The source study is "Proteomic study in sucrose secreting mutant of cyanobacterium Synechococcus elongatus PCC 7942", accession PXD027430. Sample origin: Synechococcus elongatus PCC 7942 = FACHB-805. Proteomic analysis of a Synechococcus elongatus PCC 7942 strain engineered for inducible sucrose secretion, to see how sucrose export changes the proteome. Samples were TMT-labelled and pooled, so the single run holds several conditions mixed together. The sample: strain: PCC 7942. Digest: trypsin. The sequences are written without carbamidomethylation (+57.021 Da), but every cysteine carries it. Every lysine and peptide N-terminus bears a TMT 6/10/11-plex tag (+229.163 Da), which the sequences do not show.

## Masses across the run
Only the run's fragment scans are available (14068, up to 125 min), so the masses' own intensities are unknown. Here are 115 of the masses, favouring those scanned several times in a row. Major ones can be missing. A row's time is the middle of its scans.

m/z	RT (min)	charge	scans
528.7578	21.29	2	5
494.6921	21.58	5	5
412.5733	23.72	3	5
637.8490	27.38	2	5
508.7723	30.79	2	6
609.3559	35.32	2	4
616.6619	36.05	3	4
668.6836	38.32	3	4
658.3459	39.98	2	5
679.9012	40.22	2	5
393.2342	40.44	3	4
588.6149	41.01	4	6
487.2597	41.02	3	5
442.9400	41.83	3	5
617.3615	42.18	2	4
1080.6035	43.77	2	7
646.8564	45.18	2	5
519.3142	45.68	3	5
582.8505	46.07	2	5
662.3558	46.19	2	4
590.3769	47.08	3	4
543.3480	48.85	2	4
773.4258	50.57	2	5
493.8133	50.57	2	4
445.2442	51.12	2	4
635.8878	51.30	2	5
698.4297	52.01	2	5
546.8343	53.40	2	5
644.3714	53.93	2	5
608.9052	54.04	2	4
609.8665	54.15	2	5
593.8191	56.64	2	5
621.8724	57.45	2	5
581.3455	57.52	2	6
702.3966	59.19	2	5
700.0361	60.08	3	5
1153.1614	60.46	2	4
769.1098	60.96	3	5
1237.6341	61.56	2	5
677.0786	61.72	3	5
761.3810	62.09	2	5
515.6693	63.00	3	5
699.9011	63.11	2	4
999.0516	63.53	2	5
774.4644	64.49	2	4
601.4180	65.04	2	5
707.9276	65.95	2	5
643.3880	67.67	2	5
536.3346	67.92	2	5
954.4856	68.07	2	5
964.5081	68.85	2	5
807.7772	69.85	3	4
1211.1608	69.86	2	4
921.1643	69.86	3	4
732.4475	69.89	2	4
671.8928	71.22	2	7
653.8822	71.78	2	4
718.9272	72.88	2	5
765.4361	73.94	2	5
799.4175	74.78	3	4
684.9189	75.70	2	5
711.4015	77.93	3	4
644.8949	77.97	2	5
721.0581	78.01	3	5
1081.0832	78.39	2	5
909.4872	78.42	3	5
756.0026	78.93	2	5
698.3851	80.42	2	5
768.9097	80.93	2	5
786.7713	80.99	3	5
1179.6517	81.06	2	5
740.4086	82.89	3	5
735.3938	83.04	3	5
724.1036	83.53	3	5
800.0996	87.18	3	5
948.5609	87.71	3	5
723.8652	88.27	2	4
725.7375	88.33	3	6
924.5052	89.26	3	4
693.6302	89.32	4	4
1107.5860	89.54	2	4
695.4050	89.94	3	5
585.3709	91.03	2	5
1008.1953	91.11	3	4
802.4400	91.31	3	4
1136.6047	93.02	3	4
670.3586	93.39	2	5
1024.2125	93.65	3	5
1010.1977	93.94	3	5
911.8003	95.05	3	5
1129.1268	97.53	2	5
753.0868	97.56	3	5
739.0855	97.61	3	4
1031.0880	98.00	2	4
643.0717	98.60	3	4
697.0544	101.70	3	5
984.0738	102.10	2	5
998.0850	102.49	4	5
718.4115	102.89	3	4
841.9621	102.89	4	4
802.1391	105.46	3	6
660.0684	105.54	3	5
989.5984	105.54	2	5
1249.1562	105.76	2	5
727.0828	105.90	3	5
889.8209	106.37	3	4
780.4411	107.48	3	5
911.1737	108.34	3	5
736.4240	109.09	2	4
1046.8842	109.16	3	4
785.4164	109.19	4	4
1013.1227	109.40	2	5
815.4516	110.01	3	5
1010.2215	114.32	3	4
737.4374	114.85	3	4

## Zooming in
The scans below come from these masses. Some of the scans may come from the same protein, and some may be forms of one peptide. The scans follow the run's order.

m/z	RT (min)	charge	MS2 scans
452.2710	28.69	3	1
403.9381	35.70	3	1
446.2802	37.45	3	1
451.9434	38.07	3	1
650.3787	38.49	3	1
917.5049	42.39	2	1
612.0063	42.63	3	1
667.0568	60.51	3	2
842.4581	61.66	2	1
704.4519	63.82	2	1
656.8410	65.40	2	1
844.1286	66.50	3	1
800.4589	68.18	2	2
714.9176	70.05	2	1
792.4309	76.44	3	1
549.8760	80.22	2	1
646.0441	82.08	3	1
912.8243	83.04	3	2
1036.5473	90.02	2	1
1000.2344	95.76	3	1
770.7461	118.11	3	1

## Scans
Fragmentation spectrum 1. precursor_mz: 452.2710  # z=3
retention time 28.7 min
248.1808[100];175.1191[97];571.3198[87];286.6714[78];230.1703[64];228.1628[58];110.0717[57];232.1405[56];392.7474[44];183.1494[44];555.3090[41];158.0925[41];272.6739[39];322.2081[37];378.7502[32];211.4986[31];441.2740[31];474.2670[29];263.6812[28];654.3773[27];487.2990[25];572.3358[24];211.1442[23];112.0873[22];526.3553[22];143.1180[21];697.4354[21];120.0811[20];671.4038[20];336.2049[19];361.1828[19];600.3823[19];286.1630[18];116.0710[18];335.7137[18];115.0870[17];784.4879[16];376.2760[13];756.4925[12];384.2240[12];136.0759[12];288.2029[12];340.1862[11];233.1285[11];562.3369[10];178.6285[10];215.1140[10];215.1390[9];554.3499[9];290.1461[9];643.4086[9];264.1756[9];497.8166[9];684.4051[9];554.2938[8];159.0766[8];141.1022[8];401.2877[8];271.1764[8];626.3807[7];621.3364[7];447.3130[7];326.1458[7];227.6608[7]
Peak assignments:
y1: 175.1191
y2: 232.1405
y3: 361.1828
y4: 474.2670
y5: 571.3198
y5++: 286.1630
y6: 684.4051
b3: 572.3358
b3++: 286.6714
b4: 671.4038
b4++: 336.2049
b5: 784.4879
b5++: 392.7474
b6++: 441.2740
b7++: 497.8166
b8++: 562.3369
y1-NH3: 158.0925
y2-NH3: 215.1140
y5-NH3: 554.2938
b3-NH3: 555.3090
b4-NH3: 654.3773
a4: 643.4086
a5: 756.4925
int LP-CO: 183.1494
int LP: 211.1442
int PLE: 340.1862
immonium R-NH3: 112.0873
tag ion: 230.1703
Possible identities:
1. RGEVLPLEGR [0.99]
Source protein: Uncharacterized protein (sek0026, Q8GAA4)

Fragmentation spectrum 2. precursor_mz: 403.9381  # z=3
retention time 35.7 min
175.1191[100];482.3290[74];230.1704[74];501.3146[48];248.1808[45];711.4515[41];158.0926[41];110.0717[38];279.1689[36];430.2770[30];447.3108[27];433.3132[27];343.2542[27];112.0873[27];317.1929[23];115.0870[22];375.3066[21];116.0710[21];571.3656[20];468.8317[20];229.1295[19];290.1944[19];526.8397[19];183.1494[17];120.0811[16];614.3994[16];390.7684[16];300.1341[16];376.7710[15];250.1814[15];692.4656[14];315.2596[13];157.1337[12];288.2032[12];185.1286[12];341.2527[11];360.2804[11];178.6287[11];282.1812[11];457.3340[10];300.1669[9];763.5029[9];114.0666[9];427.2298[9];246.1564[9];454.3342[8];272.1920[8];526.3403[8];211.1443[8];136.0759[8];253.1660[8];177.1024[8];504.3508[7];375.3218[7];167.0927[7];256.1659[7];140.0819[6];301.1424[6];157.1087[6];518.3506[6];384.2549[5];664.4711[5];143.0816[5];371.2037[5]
Peak assignments:
y1: 175.1191
y2: 246.1564
y3: 317.1929
y4: 430.2770
y5: 501.3146
y6: 614.3994
y7: 711.4515
b1: 343.2542
b2++: 250.1814
b5++: 390.7684
b6++: 447.3108
b8++: 518.3506
y1-H2O: 157.1087
y1-NH3: 158.0926
y2-NH3: 229.1295
y3-NH3: 300.1669
b2-NH3: 482.3290
b3-NH3++: 290.1944
b4-NH3: 692.4656
b5-NH3: 763.5029
a1: 315.2596
int AA-CO: 115.0870
int AA: 143.0816
int LA-CO: 157.1337
int PL-CO: 183.1494
int LA: 185.1286
int PL: 211.1443
int ALA: 256.1659
int PLA: 282.1812
immonium R-NH3: 112.0873
tag ion: 230.1704
Possible identities:
1. LRPLALAAR [0.99]
Source protein: Nuclease SbcCD subunit C (Synpcc7942_2563, Q54762)

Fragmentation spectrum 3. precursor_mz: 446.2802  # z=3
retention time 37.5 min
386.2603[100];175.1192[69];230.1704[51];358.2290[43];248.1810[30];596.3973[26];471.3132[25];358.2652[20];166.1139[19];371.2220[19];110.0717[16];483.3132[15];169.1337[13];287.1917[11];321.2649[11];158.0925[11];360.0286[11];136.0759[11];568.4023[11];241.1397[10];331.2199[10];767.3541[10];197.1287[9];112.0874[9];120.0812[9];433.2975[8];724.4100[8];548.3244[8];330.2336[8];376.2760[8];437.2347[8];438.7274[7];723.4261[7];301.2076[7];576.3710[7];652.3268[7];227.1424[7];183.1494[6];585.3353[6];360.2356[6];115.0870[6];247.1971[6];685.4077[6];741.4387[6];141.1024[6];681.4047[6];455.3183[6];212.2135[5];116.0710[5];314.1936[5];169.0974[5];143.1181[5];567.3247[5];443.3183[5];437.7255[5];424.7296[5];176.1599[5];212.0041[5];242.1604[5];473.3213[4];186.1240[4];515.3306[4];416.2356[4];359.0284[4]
Peak assignments:
y1: 175.1192
y2: 331.2199
y2++: 166.1139
y6: 741.4387
y6++: 371.2220
b1: 287.1917
b2: 386.2603
b3: 483.3132
b4: 596.3973
y1-NH3: 158.0925
y2-NH3: 314.1936
y6-H2O: 723.4261
y6-NH3: 724.4100
a2: 358.2652
a3: 455.3183
a4: 568.4023
int VP-CO: 169.1337
int VP: 197.1287
int PVVDR: 567.3247
immonium R-NH3: 112.0874
tag ion: 230.1704
Possible identities:
1. GVPIPVVDRR [0.99]
Source protein: Uncharacterized protein (sek0026, Q8GAA4)

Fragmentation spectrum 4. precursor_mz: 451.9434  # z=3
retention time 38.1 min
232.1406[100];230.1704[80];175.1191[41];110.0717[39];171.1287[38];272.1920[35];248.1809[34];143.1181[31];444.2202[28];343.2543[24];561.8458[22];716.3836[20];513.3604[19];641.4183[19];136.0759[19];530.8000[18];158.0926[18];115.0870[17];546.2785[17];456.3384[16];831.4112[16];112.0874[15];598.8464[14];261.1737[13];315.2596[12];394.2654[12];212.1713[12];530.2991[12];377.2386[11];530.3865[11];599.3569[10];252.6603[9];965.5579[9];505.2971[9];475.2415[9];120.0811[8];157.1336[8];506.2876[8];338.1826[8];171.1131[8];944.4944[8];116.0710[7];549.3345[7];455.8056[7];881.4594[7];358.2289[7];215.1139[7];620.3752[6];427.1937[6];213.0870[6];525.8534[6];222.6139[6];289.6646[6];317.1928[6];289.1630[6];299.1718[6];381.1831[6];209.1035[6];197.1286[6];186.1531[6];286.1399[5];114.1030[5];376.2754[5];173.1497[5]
Peak assignments:
y1: 175.1191
y2: 232.1406
y4: 444.2202
y4++: 222.6139
y9++: 506.2876
b1: 343.2543
b2: 456.3384
b3: 513.3604
b4: 641.4183
b6++: 455.8056
b8++: 561.8458
y1-NH3: 158.0926
y2-NH3: 215.1139
y4-NH3: 427.1937
y8-NH3: 881.4594
a1: 315.2596
int LGQ: 299.1718
immonium R-NH3: 112.0874
tag ion: 230.1704
Possible identities:
1. ILGQLRPDGR [0.99]
Source protein: Uncharacterized protein (sek0026, Q8GAA4)

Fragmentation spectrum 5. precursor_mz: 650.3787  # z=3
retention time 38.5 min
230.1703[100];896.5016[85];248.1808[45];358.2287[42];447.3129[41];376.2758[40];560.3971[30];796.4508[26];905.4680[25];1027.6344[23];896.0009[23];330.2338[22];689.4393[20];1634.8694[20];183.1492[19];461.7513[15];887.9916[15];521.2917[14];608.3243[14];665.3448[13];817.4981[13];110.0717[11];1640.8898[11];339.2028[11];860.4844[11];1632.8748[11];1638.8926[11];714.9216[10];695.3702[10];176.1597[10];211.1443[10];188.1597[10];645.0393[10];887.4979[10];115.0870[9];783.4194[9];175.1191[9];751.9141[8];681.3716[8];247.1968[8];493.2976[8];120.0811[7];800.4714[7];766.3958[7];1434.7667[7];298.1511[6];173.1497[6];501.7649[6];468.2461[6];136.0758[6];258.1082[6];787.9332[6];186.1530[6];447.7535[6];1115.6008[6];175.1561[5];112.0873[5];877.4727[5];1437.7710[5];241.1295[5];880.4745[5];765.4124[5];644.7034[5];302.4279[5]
Peak assignments:
y1: 376.2758
y2: 447.3129
y3: 560.3971
y4: 689.4393
y5: 817.4981
y7: 1027.6344
y11++: 714.9216
y12++: 796.4508
b1: 358.2287
b2: 521.2917
b3: 608.3243
b4: 665.3448
b5: 766.3958
b6++: 461.7513
b10++: 695.3702
b11++: 751.9141
y5-NH3: 800.4714
y12-NH3++: 787.9332
b6-NH3: 905.4680
b7-NH3++: 501.7649
b8-NH3: 1115.6008
a1: 330.2338
a2: 493.2976
prec-NH3+++: 644.7034
int PL-CO: 183.1492
int PL: 211.1443
int QE: 258.1082
int PLQ: 339.2028
int PLQE: 468.2461
immonium R-NH3: 112.0873
immonium Y: 136.0758
tag ion: 230.1703
prec-NH3+++ M+1: 645.0393
Possible identities:
1. QYSGTRPLQELAK [0.99]
Source protein: Thioredoxin domain 2 (Synpcc7942_2089, Q31LF0)

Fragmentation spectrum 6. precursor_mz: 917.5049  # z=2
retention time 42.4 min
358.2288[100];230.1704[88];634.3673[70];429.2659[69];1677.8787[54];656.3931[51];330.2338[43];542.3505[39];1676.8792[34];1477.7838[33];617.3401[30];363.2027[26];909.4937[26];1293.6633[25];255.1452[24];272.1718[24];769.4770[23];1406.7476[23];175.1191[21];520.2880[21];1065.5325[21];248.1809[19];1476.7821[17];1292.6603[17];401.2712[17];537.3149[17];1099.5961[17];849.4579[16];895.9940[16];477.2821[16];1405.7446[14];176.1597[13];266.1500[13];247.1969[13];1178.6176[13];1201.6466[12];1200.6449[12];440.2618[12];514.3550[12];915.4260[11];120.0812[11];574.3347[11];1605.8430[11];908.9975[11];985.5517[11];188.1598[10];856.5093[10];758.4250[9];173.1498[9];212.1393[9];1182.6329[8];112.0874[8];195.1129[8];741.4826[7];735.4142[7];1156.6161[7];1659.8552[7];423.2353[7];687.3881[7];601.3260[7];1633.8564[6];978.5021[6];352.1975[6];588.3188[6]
Peak assignments:
y1: 175.1191
y2: 272.1718
y4: 440.2618
y5: 537.3149
y6: 634.3673
y7: 735.4142
y8: 849.4579
y9: 978.5021
y10: 1065.5325
y11: 1178.6176
y12: 1292.6603
y13: 1405.7446
y14: 1476.7821
b1: 358.2288
b2: 429.2659
b3: 542.3505
b4: 656.3931
b5: 769.4770
b6: 856.5093
b7: 985.5517
b8: 1099.5961
b9: 1200.6449
y2-NH3: 255.1452
y4-NH3: 423.2353
y5-NH3: 520.2880
y6-NH3: 617.3401
b9-H2O: 1182.6329
a1: 330.2338
a2: 401.2712
a3: 514.3550
a5: 741.4826
prec-NH3++: 908.9975
int PP: 195.1129
int PPA: 266.1500
int PPPA: 363.2027
immonium R-NH3: 112.0874
tag ion: 230.1704
b9 M+1: 1201.6466
y12 M+1: 1293.6633
y13 M+1: 1406.7476
Possible identities:
1. QALNLSENTPPPAPR [0.99]
Source protein: Uncharacterized protein (Synpcc7942_2006, Q31LN3)

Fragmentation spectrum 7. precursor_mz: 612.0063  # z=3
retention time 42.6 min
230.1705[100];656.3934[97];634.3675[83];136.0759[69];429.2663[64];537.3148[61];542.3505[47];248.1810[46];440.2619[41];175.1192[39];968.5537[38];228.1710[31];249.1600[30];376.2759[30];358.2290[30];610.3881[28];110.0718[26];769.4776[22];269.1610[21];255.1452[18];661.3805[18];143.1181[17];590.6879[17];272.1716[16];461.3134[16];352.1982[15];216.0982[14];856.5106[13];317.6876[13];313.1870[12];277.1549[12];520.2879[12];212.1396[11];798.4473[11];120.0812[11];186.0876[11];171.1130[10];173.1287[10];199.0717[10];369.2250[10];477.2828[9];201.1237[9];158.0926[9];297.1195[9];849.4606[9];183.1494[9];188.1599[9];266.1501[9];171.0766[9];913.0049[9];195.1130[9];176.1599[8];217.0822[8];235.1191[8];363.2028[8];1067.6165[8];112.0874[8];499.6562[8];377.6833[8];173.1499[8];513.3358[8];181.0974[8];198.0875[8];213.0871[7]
Same neutral mass as scan 6, at another charge and at about the same time. Shared peaks include scan 6's b5, b6, y1, y2, y4, y5, y6 and y8.
Peak assignments:
y1: 175.1192
y2: 272.1716
y4: 440.2619
y5: 537.3148
y5++: 269.1610
y6: 634.3675
y6++: 317.6876
y8: 849.4606
b1: 358.2290
b2: 429.2663
b3: 542.3505
b4: 656.3934
b5: 769.4776
b6: 856.5106
y1-NH3: 158.0926
y2-NH3: 255.1452
y5-NH3: 520.2879
int LS-CO: 173.1287
int PP: 195.1130
int NT-H2O: 198.0875
int SE-H2O: 199.0717
int LS: 201.1237
int NT: 216.0982
int SE: 217.0822
int PPA: 266.1501
int PPPA: 363.2028
immonium R-NH3: 112.0874
tag ion: 230.1705
Possible identities:
1. QALNLSENTPPPAPR [0.99]
Source protein: Uncharacterized protein (Synpcc7942_2006, Q31LN3)

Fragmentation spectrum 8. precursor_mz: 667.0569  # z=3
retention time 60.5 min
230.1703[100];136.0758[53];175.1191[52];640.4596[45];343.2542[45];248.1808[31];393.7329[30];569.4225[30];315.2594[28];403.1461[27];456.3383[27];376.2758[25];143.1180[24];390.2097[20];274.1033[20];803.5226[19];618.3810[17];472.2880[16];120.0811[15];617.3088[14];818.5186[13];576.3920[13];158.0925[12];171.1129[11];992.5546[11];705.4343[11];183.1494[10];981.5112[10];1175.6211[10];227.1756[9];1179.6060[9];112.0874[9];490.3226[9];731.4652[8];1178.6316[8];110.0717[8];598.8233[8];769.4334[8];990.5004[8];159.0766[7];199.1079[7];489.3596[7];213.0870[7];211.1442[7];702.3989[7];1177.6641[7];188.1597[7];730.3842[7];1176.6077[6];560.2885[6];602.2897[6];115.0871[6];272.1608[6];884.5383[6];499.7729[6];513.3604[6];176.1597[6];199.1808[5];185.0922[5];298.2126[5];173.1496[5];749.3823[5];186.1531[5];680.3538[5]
Peak assignments:
y1: 175.1191
y4: 472.2880
y7++: 393.7329
y9++: 499.7729
y11++: 598.8233
y12++: 680.3538
b1: 343.2542
b2: 456.3383
b3: 569.4225
b4: 640.4596
b5: 803.5226
y1-NH3: 158.0925
y7-NH3: 769.4334
y9-NH3: 981.5112
y11-H2O: 1178.6316
y11-NH3: 1179.6060
a1: 315.2594
int SA: 159.0766
int PT-CO: 171.1129
int PL-CO: 183.1494
int PD-CO: 185.0922
int PT: 199.1079
int LL-CO: 199.1808
int PL: 211.1442
int PD: 213.0870
int LL: 227.1756
int DSA: 274.1033
int LLA: 298.2126
immonium R-NH3: 112.0874
immonium Y: 136.0758
tag ion: 230.1703
Possible identities:
1. LLLAYPTPDSARPLSR [0.99]
Source protein: Uncharacterized protein (Synpcc7942_2187, Q31L52)
Probable co-eluting peptide: LFQLPDNTR (2+, m/z 666.88): y3 390.2097, b2 490.3226, y5 602.2897, b3 618.3810, b4 731.4652, y8 990.5004

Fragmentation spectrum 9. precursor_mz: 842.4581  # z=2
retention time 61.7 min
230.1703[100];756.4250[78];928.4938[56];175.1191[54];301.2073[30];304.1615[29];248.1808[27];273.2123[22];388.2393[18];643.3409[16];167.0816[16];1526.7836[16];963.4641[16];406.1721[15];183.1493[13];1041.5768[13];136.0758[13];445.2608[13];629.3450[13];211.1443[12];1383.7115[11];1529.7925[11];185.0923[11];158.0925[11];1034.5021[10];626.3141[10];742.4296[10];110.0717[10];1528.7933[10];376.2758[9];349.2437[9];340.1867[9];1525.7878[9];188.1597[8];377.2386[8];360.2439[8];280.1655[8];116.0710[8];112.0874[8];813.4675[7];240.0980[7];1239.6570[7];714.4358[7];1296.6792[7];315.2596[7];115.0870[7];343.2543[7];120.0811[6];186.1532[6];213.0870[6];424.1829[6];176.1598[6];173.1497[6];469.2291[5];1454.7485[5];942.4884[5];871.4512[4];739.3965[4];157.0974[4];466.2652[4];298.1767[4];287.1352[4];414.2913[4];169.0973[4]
Peak assignments:
y1: 175.1191
y2: 304.1615
y5: 643.3409
y6: 756.4250
y7: 871.4512
y8: 942.4884
y11: 1239.6570
y12: 1296.6792
y13: 1383.7115
b1: 301.2073
b2: 388.2393
b3: 445.2608
b5: 629.3450
b6: 742.4296
b7: 813.4675
b8: 928.4938
b9: 1041.5768
y1-NH3: 158.0925
y2-NH3: 287.1352
y5-NH3: 626.3141
y6-NH3: 739.3965
a1: 273.2123
a2: 360.2439
a6: 714.4358
int PS-CO: 157.0974
int PS-H2O: 167.0816
int LP-CO: 183.1493
int PS: 185.0923
int LP: 211.1443
int PSL-H2O: 280.1655
int PSL: 298.1767
int PLE: 340.1867
int PLEE: 469.2291
immonium R-NH3: 112.0874
tag ion: 230.1703
Possible identities:
1. ASGPSLADLPLEER [0.99]
Source protein: Methionine synthase (Synpcc7942_1372, Q31NG7)

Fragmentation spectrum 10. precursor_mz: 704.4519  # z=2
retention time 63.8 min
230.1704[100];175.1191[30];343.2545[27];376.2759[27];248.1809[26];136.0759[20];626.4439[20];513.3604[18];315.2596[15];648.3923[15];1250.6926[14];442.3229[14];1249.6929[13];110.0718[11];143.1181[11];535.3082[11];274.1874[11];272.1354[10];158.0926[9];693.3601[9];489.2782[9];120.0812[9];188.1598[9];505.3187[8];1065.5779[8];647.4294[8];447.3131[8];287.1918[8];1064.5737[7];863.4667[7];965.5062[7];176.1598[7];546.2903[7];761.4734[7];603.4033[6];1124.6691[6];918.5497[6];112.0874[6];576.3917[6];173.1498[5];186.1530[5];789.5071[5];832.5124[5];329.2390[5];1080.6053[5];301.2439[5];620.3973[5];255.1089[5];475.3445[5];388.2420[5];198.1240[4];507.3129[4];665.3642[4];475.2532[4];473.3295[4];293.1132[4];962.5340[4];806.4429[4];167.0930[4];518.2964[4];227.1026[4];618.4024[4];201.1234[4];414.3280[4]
Peak assignments:
y1: 376.2759
y2: 475.3445
y3: 576.3917
y4: 647.4294
b1: 287.1918
b2: 388.2420
b3: 535.3082
b4: 648.3923
b5: 761.4734
b6: 832.5124
a3: 507.3129
a4: 620.3973
immonium F: 120.0812
tag ion: 230.1704
Possible identities:
1. GTFLIATVK [0.99]
Source protein: Methionine synthase (Synpcc7942_1372, Q31NG7)
Probable co-eluting peptide: GMGAFLGVAK (2+, m/z 704.92): y2 447.3131, b3 475.2532, b4 546.2903, y4 603.4033, b5 693.3601, b6 806.4429, b7 863.4667, b8 962.5340

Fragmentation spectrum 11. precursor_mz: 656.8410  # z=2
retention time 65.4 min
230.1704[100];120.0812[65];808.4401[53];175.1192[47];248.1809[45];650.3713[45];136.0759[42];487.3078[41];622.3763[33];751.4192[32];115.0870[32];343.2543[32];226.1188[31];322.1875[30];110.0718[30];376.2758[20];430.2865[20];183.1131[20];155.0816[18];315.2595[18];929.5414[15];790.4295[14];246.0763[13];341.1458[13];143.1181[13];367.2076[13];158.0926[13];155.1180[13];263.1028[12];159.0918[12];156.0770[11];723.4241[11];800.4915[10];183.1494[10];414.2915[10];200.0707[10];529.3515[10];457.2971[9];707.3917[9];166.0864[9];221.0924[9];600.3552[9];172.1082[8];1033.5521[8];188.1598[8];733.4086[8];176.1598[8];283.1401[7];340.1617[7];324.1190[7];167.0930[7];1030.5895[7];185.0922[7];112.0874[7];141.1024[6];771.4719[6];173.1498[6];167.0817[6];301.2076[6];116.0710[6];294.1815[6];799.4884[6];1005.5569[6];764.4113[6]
Peak assignments:
y1: 166.0864
b1: 343.2543
b2: 430.2865
b3: 487.3078
b4: 650.3713
b5: 751.4192
b6: 808.4401
b8: 1033.5521
y2-NH3: 263.1028
b5-H2O: 733.4086
b6-H2O: 790.4295
a1: 315.2595
a4: 622.3763
a5: 723.4241
a8: 1005.5569
int GPQ: 283.1401
int PQN: 340.1617
immonium F: 120.0812
immonium Y: 136.0759
tag ion: 230.1704
Possible identities:
1. LSGYTGPQNF [0.99]
Source protein: Thioredoxin domain 2 (Synpcc7942_2089, Q31LF0)

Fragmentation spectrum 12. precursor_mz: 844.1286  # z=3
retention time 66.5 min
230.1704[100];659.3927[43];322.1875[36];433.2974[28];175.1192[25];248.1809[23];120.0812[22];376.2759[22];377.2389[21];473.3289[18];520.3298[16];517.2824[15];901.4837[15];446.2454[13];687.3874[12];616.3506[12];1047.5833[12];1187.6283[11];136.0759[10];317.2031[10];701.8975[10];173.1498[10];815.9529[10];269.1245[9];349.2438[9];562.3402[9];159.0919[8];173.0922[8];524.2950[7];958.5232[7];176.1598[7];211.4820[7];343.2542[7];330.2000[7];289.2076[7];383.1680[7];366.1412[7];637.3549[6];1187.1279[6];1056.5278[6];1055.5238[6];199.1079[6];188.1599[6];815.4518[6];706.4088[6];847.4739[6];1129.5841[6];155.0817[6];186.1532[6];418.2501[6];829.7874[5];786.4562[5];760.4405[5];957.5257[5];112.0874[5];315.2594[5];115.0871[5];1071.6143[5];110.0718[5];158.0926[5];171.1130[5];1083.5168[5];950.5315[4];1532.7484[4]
Peak assignments:
y1: 376.2759
y3: 520.3298
y4: 706.4088
y6: 950.5315
y7: 1047.5833
y7++: 524.2950
y12++: 815.4518
b1: 317.2031
b2: 446.2454
b3: 517.2824
b4: 616.3506
b5: 687.3874
b6: 786.4562
b7: 901.4837
a1: 289.2076
a2: 418.2501
a5: 659.3927
immonium R-NH3: 112.0874
immonium F: 120.0812
immonium W: 159.0919
tag ion: 230.1704
y12++ M+1: 815.9529
Possible identities:
1. SEAVAVDIDRPTPPFWGSK [0.98]
Source protein: Methionine synthase (Synpcc7942_1372, Q31NG7)

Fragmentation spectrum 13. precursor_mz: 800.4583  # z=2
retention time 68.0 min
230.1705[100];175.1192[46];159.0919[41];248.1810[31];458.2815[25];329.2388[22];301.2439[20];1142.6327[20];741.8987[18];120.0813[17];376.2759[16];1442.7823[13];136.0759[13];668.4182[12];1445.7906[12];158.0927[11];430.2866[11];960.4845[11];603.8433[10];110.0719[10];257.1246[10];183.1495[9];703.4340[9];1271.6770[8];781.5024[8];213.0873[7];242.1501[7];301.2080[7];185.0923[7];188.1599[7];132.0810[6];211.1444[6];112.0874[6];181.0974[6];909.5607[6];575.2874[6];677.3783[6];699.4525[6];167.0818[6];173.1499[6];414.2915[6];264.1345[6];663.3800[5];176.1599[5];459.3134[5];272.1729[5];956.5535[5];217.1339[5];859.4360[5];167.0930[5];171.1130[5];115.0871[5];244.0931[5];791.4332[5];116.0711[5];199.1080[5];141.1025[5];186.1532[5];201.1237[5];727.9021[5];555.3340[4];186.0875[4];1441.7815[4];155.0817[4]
Peak assignments:
y1: 175.1192
y9: 1142.6327
y10: 1271.6770
b1: 329.2388
b2: 458.2815
b3: 555.3340
b4: 668.4182
b5: 781.5024
b6: 909.5607
y1-NH3: 158.0927
a1: 301.2439
a2: 430.2866
immonium R-NH3: 112.0874
immonium W: 159.0919
tag ion: 230.1705
Possible identities:
1. VEPILQQWTTR [0.99]
Source protein: Methionine synthase (Synpcc7942_1372, Q31NG7)

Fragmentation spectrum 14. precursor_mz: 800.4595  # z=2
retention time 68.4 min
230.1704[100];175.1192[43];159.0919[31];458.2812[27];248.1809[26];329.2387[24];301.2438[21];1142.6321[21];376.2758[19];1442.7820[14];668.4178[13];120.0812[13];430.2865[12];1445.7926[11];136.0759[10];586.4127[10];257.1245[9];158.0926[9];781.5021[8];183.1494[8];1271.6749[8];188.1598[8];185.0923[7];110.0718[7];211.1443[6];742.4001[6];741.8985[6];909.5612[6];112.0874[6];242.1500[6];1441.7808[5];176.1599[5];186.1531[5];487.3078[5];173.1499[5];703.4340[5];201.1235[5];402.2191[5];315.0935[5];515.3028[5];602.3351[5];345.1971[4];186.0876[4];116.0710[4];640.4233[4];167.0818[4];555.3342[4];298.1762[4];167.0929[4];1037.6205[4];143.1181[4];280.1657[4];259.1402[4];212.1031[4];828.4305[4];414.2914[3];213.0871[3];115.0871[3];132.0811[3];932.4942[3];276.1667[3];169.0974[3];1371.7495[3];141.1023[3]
The same precursor as scan 13 and at about the same time. Shared peaks include that scan's b2, b3, b4, b5, b6, y1, y9 and y10.
Peak assignments:
y1: 175.1192
y2: 276.1667
y7: 932.4942
y9: 1142.6321
y10: 1271.6749
b1: 329.2387
b2: 458.2812
b3: 555.3342
b4: 668.4178
b5: 781.5021
b6: 909.5612
b7: 1037.6205
y1-NH3: 158.0926
y2-NH3: 259.1402
a1: 301.2438
a2: 430.2865
a4: 640.4233
immonium R-NH3: 112.0874
immonium W: 159.0919
tag ion: 230.1704
Possible identities:
1. VEPILQQWTTR [0.99]
Source protein: Methionine synthase (Synpcc7942_1372, Q31NG7)

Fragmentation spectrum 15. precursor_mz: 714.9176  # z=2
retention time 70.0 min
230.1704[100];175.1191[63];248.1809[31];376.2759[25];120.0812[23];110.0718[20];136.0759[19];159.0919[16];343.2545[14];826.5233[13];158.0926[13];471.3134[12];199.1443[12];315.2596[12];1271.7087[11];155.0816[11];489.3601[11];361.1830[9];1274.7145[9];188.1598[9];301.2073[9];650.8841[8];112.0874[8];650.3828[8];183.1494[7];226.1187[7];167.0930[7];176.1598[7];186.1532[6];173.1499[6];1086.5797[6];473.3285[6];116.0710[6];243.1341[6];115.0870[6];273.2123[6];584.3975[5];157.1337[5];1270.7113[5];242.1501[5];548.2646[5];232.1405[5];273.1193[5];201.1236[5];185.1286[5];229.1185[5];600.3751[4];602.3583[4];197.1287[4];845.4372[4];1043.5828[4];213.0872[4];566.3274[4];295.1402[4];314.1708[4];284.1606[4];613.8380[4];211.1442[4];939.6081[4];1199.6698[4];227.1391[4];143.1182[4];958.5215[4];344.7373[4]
Peak assignments:
y1: 175.1191
y3: 361.1830
y7: 845.4372
y8: 958.5215
y9: 1086.5797
b1: 343.2545
b2: 471.3134
b3: 584.3975
b5: 826.5233
b6: 939.6081
y1-NH3: 158.0926
y2-NH3: 273.1193
a1: 315.2596
int LEA: 314.1708
immonium R-NH3: 112.0874
tag ion: 230.1704
Possible identities:
1. IQLELLEADR [0.99]
Source protein: Methionine synthase (Synpcc7942_1372, Q31NG7)

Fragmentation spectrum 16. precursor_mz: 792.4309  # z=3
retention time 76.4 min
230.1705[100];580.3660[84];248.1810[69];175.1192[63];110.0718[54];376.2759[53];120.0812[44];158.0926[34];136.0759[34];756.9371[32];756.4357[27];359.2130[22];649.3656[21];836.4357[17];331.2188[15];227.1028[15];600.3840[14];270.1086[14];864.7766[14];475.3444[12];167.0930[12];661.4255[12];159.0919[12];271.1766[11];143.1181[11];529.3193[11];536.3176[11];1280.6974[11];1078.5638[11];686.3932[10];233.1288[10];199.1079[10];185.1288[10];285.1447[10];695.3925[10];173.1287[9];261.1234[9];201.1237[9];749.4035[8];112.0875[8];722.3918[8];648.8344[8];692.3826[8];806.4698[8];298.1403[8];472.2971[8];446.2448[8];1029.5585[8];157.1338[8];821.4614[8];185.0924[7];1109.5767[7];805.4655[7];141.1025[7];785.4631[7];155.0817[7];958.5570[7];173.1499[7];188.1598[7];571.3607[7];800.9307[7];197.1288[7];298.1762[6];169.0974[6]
Peak assignments:
y1: 175.1192
y5: 600.3840
y9++: 536.3176
y11++: 649.3656
b1: 359.2130
b2: 472.2971
b3: 529.3193
b4: 692.3826
b5: 749.4035
b6: 836.4357
b8: 1078.5638
y1-NH3: 158.0926
y11-NH3: 1280.6974
a1: 331.2188
immonium R-NH3: 112.0875
immonium Y: 136.0759
tag ion: 230.1705
Possible identities:
1. ELGYGSLEPESLRDILAQR [0.99]
Source protein: Methionine synthase (Synpcc7942_1372, Q31NG7)

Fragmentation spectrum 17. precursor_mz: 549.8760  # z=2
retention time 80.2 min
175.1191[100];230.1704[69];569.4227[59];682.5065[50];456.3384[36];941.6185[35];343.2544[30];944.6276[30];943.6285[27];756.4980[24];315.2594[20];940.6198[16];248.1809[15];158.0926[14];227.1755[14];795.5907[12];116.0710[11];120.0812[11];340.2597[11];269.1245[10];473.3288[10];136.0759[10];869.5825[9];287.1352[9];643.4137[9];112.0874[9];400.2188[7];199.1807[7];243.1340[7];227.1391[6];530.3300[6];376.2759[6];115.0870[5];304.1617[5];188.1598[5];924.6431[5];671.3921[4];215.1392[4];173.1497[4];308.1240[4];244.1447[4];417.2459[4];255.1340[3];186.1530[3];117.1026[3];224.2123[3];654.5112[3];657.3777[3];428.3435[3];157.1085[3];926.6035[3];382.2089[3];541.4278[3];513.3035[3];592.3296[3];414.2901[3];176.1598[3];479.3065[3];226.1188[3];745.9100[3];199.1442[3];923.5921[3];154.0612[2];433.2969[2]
Peak assignments:
y1: 175.1191
y2: 304.1617
y3: 417.2459
y4: 530.3300
y5: 643.4137
y6: 756.4980
b1: 343.2544
b2: 456.3384
b3: 569.4227
b4: 682.5065
b5: 795.5907
y1-H2O: 157.1085
y1-NH3: 158.0926
y2-NH3: 287.1352
y3-NH3: 400.2188
y4-NH3: 513.3035
a1: 315.2594
a2: 428.3435
a3: 541.4278
a4: 654.5112
int LL-CO: 199.1807
int LE-CO: 215.1392
int LL: 227.1755
int LE: 243.1340
int LLL: 340.2597
immonium R-NH3: 112.0874
tag ion: 230.1704
Possible identities:
1. ILLLLER [0.99]
Source protein: Uncharacterized protein (Synpcc7942_2187, Q31L52)

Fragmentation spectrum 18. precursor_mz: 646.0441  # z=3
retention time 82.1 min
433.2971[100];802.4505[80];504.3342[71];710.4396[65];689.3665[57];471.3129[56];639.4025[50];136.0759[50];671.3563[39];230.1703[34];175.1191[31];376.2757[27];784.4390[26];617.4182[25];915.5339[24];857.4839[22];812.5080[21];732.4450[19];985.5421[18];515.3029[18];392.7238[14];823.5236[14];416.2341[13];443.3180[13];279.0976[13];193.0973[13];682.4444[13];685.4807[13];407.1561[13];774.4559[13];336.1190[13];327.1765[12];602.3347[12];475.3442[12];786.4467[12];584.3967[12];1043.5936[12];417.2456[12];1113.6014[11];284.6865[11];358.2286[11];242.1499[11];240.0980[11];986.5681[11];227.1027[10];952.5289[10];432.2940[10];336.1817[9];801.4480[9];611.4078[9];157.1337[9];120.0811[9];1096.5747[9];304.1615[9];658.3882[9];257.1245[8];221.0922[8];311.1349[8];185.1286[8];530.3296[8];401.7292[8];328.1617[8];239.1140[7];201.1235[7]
Peak assignments:
y1: 175.1191
y2: 304.1615
y3: 417.2456
y4: 530.3296
y5: 658.3882
y6: 786.4467
y7: 857.4839
y8: 985.5421
y9: 1113.6014
b2: 358.2286
b3: 471.3129
b5: 639.4025
b6: 710.4396
b7: 823.5236
y9-NH3: 1096.5747
a3: 443.3180
a5: 611.4078
a6: 682.4444
int QQA: 328.1617
tag ion: 230.1703
Possible identities:
1. AGLPAAIQQAQQILER [0.99]
Source protein: Uncharacterized protein (Synpcc7942_2006, Q31LN3)
Probable co-eluting peptide: DAVSSLIAGYDLAGK (3+, m/z 646.70): y1 376.2757, b2 416.2341, y2 433.2971, y3 504.3342, b3 515.3029, b4 602.3347, y4 617.4182, b5 689.3665, y5 732.4450, b6 802.4505, b7 915.5339, y7 952.5289, b8 986.5681, b9 1043.5936

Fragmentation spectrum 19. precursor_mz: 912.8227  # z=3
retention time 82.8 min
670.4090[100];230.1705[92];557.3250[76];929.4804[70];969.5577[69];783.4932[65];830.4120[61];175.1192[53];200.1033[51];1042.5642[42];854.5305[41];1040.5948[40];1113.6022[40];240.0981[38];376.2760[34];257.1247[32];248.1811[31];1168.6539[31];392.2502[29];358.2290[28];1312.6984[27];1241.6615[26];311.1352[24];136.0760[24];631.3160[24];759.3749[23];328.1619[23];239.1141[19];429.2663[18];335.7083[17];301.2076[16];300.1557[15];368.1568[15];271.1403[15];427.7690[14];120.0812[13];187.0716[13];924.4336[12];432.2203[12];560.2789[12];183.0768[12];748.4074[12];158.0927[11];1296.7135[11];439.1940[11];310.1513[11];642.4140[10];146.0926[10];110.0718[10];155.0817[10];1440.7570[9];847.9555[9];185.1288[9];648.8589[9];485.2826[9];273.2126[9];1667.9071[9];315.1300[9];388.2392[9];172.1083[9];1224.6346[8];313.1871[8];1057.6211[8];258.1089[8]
Peak assignments:
y1: 175.1192
y3: 432.2203
y4: 560.2789
y5: 631.3160
y6: 759.3749
y7: 830.4120
y8: 929.4804
y9: 1042.5642
y10: 1113.6022
y11: 1241.6615
y12: 1312.6984
y13: 1440.7570
b1: 358.2290
b2: 429.2663
b3: 557.3250
b4: 670.4090
b5: 783.4932
b6: 854.5305
b7: 969.5577
b8: 1040.5948
b9: 1168.6539
b10: 1296.7135
y1-NH3: 158.0927
y11-NH3: 1224.6346
a4: 642.4140
int AQ-CO: 172.1083
int LA: 185.1288
int AD: 187.0716
int AQ: 200.1033
int QE-H2O: 240.0981
int QQ: 257.1247
int QE: 258.1089
int AQA: 271.1403
int LAD: 300.1557
int AQI: 313.1871
int DAQ: 315.1300
int AQQ: 328.1619
tag ion: 230.1705
Possible identities:
1. QAQILADAQQQAQAIVAQAQQER [0.99]
Source protein: Uncharacterized protein (Synpcc7942_2006, Q31LN3)

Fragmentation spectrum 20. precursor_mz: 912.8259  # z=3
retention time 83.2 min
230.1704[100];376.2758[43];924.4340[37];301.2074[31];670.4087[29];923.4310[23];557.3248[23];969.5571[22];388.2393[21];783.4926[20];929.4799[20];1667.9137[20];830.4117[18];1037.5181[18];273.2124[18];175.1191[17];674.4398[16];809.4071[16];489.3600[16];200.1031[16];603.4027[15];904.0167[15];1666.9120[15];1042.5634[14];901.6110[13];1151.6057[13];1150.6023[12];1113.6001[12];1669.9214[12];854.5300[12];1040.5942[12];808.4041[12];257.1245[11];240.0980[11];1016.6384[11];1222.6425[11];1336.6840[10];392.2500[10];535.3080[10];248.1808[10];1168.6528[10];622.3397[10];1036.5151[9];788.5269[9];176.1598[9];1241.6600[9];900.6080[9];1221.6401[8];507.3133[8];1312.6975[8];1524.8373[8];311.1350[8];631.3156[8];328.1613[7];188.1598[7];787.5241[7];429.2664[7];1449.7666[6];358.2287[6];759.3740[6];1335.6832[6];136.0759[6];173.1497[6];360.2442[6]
The same precursor as scan 19 and at about the same time. The peaks in common include scan 19's y5, y6, y7, y8, y9, y10, y11 and y12.
Peak assignments:
y1: 175.1191
y5: 631.3156
y6: 759.3740
y7: 830.4117
y8: 929.4799
y9: 1042.5634
y10: 1113.6001
y11: 1241.6600
y12: 1312.6975
b1: 358.2287
b2: 429.2664
b3: 557.3248
b4: 670.4087
b5: 783.4926
b6: 854.5300
b7: 969.5571
b8: 1040.5942
b9: 1168.6528
int AQQ: 328.1613
tag ion: 230.1704
Possible identities:
1. QAQILADAQQQAQAIVAQAQQER [0.99]
Source protein: Uncharacterized protein (Synpcc7942_2006, Q31LN3)
Probable co-eluting peptide: ASFSADDLLANLK (2+, m/z 912.02): y1 376.2758, b2 388.2393, y2 489.3600, b3 535.3080, y3 603.4027, b4 622.3397, y4 674.4398, y5 787.5241, b6 808.4041, y6 900.6080, b7 923.4310, b8 1036.5151

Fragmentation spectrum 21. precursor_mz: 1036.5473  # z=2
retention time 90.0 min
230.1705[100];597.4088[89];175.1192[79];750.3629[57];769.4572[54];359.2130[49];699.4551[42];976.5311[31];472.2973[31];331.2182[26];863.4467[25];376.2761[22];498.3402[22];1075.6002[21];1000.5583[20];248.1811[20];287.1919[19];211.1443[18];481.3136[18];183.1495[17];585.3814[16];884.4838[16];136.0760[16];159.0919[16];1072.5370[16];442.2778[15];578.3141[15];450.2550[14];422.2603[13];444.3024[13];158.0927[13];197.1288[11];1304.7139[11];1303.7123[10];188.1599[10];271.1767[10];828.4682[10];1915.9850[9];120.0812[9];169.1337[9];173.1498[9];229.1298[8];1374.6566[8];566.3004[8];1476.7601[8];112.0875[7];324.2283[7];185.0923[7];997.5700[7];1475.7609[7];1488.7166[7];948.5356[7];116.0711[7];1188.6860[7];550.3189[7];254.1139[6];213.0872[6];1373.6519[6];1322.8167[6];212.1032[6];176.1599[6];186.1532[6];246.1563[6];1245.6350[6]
Peak assignments:
y1: 175.1192
y2: 246.1563
y7: 699.4551
y9: 1000.5583
b1: 359.2130
b2: 472.2973
b3: 585.3814
b5: 828.4682
b7: 1072.5370
b9: 1373.6519
y1-NH3: 158.0927
y2-NH3: 229.1298
a1: 331.2182
a2: 444.3024
immonium R-NH3: 112.0875
immonium W: 159.0919
tag ion: 230.1705
b9 M+1: 1374.6566
Possible identities:
1. ELLNEEDWDGLVAIAR [0.99]
Source protein: Methionine synthase (Synpcc7942_1372, Q31NG7)

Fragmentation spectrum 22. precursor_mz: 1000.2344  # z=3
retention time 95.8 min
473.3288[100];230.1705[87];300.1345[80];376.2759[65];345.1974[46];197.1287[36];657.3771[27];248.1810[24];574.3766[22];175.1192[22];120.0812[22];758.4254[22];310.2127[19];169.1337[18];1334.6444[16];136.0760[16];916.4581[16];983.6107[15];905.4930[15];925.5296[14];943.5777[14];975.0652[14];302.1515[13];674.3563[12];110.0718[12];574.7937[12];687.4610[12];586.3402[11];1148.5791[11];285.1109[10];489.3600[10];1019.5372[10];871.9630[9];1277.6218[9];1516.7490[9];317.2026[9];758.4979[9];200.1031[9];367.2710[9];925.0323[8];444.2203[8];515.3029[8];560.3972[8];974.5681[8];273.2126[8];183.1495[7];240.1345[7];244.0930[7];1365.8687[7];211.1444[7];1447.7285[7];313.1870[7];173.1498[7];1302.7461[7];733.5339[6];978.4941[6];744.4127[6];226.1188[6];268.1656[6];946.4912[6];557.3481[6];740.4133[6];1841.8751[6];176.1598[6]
Peak assignments:
y1: 376.2759
y2: 473.3288
y3: 574.3766
y4: 687.4610
y5: 758.4979
y8: 943.5777
y12: 1365.8687
b3: 586.3402
b4: 657.3771
b5: 758.4254
b6: 905.4930
b7: 1019.5372
b8: 1148.5791
b9: 1277.6218
b10: 1334.6444
b11: 1447.7285
y3-NH3: 557.3481
b5-H2O: 740.4133
b12-H2O: 1516.7490
int GAA: 200.1031
int PVI: 310.2127
int GAAL: 313.1870
immonium F: 120.0812
tag ion: 230.1705
Possible identities:
1. ENLATFNEEGISVPVILGGAALTPK [0.99]
Source protein: Methionine synthase (Synpcc7942_1372, Q31NG7)

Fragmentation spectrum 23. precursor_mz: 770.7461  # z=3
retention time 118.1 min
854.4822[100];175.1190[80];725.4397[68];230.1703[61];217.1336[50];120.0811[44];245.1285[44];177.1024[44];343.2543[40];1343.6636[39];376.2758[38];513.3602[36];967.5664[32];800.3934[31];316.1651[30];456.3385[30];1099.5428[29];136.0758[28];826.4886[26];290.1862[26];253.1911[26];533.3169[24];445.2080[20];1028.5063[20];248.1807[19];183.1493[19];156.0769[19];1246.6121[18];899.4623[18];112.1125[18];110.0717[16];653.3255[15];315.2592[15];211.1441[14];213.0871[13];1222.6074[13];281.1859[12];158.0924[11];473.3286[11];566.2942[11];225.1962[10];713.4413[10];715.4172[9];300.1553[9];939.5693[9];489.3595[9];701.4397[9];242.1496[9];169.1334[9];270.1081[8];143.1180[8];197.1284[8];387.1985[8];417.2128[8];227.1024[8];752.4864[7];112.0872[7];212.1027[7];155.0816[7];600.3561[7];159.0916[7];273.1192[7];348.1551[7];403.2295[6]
Peak assignments:
y1: 175.1190
y3: 403.2295
y4: 566.2942
y5: 653.3255
y6: 800.3934
y7: 899.4623
y8: 1028.5063
y9: 1099.5428
y10: 1246.6121
y11: 1343.6636
b1: 343.2543
b2: 456.3385
b3: 513.3602
b5: 725.4397
b6: 854.4822
b7: 967.5664
y1-NH3: 158.0924
y2-NH3: 273.1192
a1: 315.2592
a6: 826.4886
a7: 939.5693
int GP: 155.0816
int IP-CO: 183.1493
int IP: 211.1441
int PD: 213.0871
int PF-CO: 217.1336
int PF: 245.1285
int GPD: 270.1081
int AEV: 300.1553
int PFA: 316.1651
int FAE: 348.1551
int PFAE: 445.2080
immonium R-NH3: 112.0872
immonium F: 120.0811
immonium Y: 136.0758
tag ion: 230.1703
Possible identities:
1. ILGPDEIPFAEVFSYLDR [0.99]
Source protein: Methionine synthase (Synpcc7942_1372, Q31NG7)

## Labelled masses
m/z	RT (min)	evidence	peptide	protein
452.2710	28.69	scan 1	RGEVLPLEGR	Uncharacterized protein (Q8GAA4)
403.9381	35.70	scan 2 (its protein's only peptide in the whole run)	LRPLALAAR	Nuclease SbcCD subunit C (Q54762) (rests on one peptide)
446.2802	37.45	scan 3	GVPIPVVDRR	Uncharacterized protein (Q8GAA4)
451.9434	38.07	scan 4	ILGQLRPDGR	Uncharacterized protein (Q8GAA4)
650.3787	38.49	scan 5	QYSGTRPLQELAK	Thioredoxin domain 2 (Q31LF0)
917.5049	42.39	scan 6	QALNLSENTPPPAPR	Uncharacterized protein (Q31LN3)
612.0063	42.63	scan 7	QALNLSENTPPPAPR	Uncharacterized protein (Q31LN3)
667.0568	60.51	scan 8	LLLAYPTPDSARPLSR	Uncharacterized protein (Q31L52)
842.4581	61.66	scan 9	ASGPSLADLPLEER	Methionine synthase (Q31NG7)
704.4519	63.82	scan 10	GTFLIATVK	Methionine synthase (Q31NG7)
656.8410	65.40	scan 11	LSGYTGPQNF	Thioredoxin domain 2 (Q31LF0)
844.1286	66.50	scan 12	SEAVAVDIDRPTPPFWGSK	Methionine synthase (Q31NG7)
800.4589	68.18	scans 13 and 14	VEPILQQWTTR	Methionine synthase (Q31NG7)
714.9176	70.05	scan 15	IQLELLEADR	Methionine synthase (Q31NG7)
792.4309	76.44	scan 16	ELGYGSLEPESLRDILAQR	Methionine synthase (Q31NG7)
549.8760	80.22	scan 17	ILLLLER	Uncharacterized protein (Q31L52)
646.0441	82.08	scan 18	AGLPAAIQQAQQILER	Uncharacterized protein (Q31LN3)
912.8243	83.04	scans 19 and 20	QAQILADAQQQAQAIVAQAQQER	Uncharacterized protein (Q31LN3)
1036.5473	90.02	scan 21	ELLNEEDWDGLVAIAR	Methionine synthase (Q31NG7)
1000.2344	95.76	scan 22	ENLATFNEEGISVPVILGGAALTPK	Methionine synthase (Q31NG7)
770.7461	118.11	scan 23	ILGPDEIPFAEVFSYLDR	Methionine synthase (Q31NG7)

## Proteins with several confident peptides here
- Scans 1, 3 and 4: 3 peptides of Uncharacterized protein (sek0026, Q8GAA4). These scans cover residues 64-73, 95-104 and 124-133 of its 227 residues.
- Scans 5 and 11: 2 peptides of Thioredoxin domain 2 (Synpcc7942_2089, Q31LF0). These scans cover residues 282-304 of its 304 residues.
- Scans 6, 7, 18, 19 and 20: 3 peptides of Uncharacterized protein (Synpcc7942_2006, Q31LN3). These scans cover residues 48-86 and 210-224 of its 228 residues.
- Scans 8 and 17: 2 peptides of Uncharacterized protein (Synpcc7942_2187, Q31L52). These scans cover residues 5-20 and 68-74 of its 134 residues.
- Scans 9, 10, 12, 13, 14, 15, 16, 21, 22 and 23: 9 peptides of Methionine synthase (Synpcc7942_1372, Q31NG7). These scans cover residues 369-384, 643-656, 740-748, 809-833, 915-951, 980-990, 1110-1128 and 1149-1158 of its 1190 residues.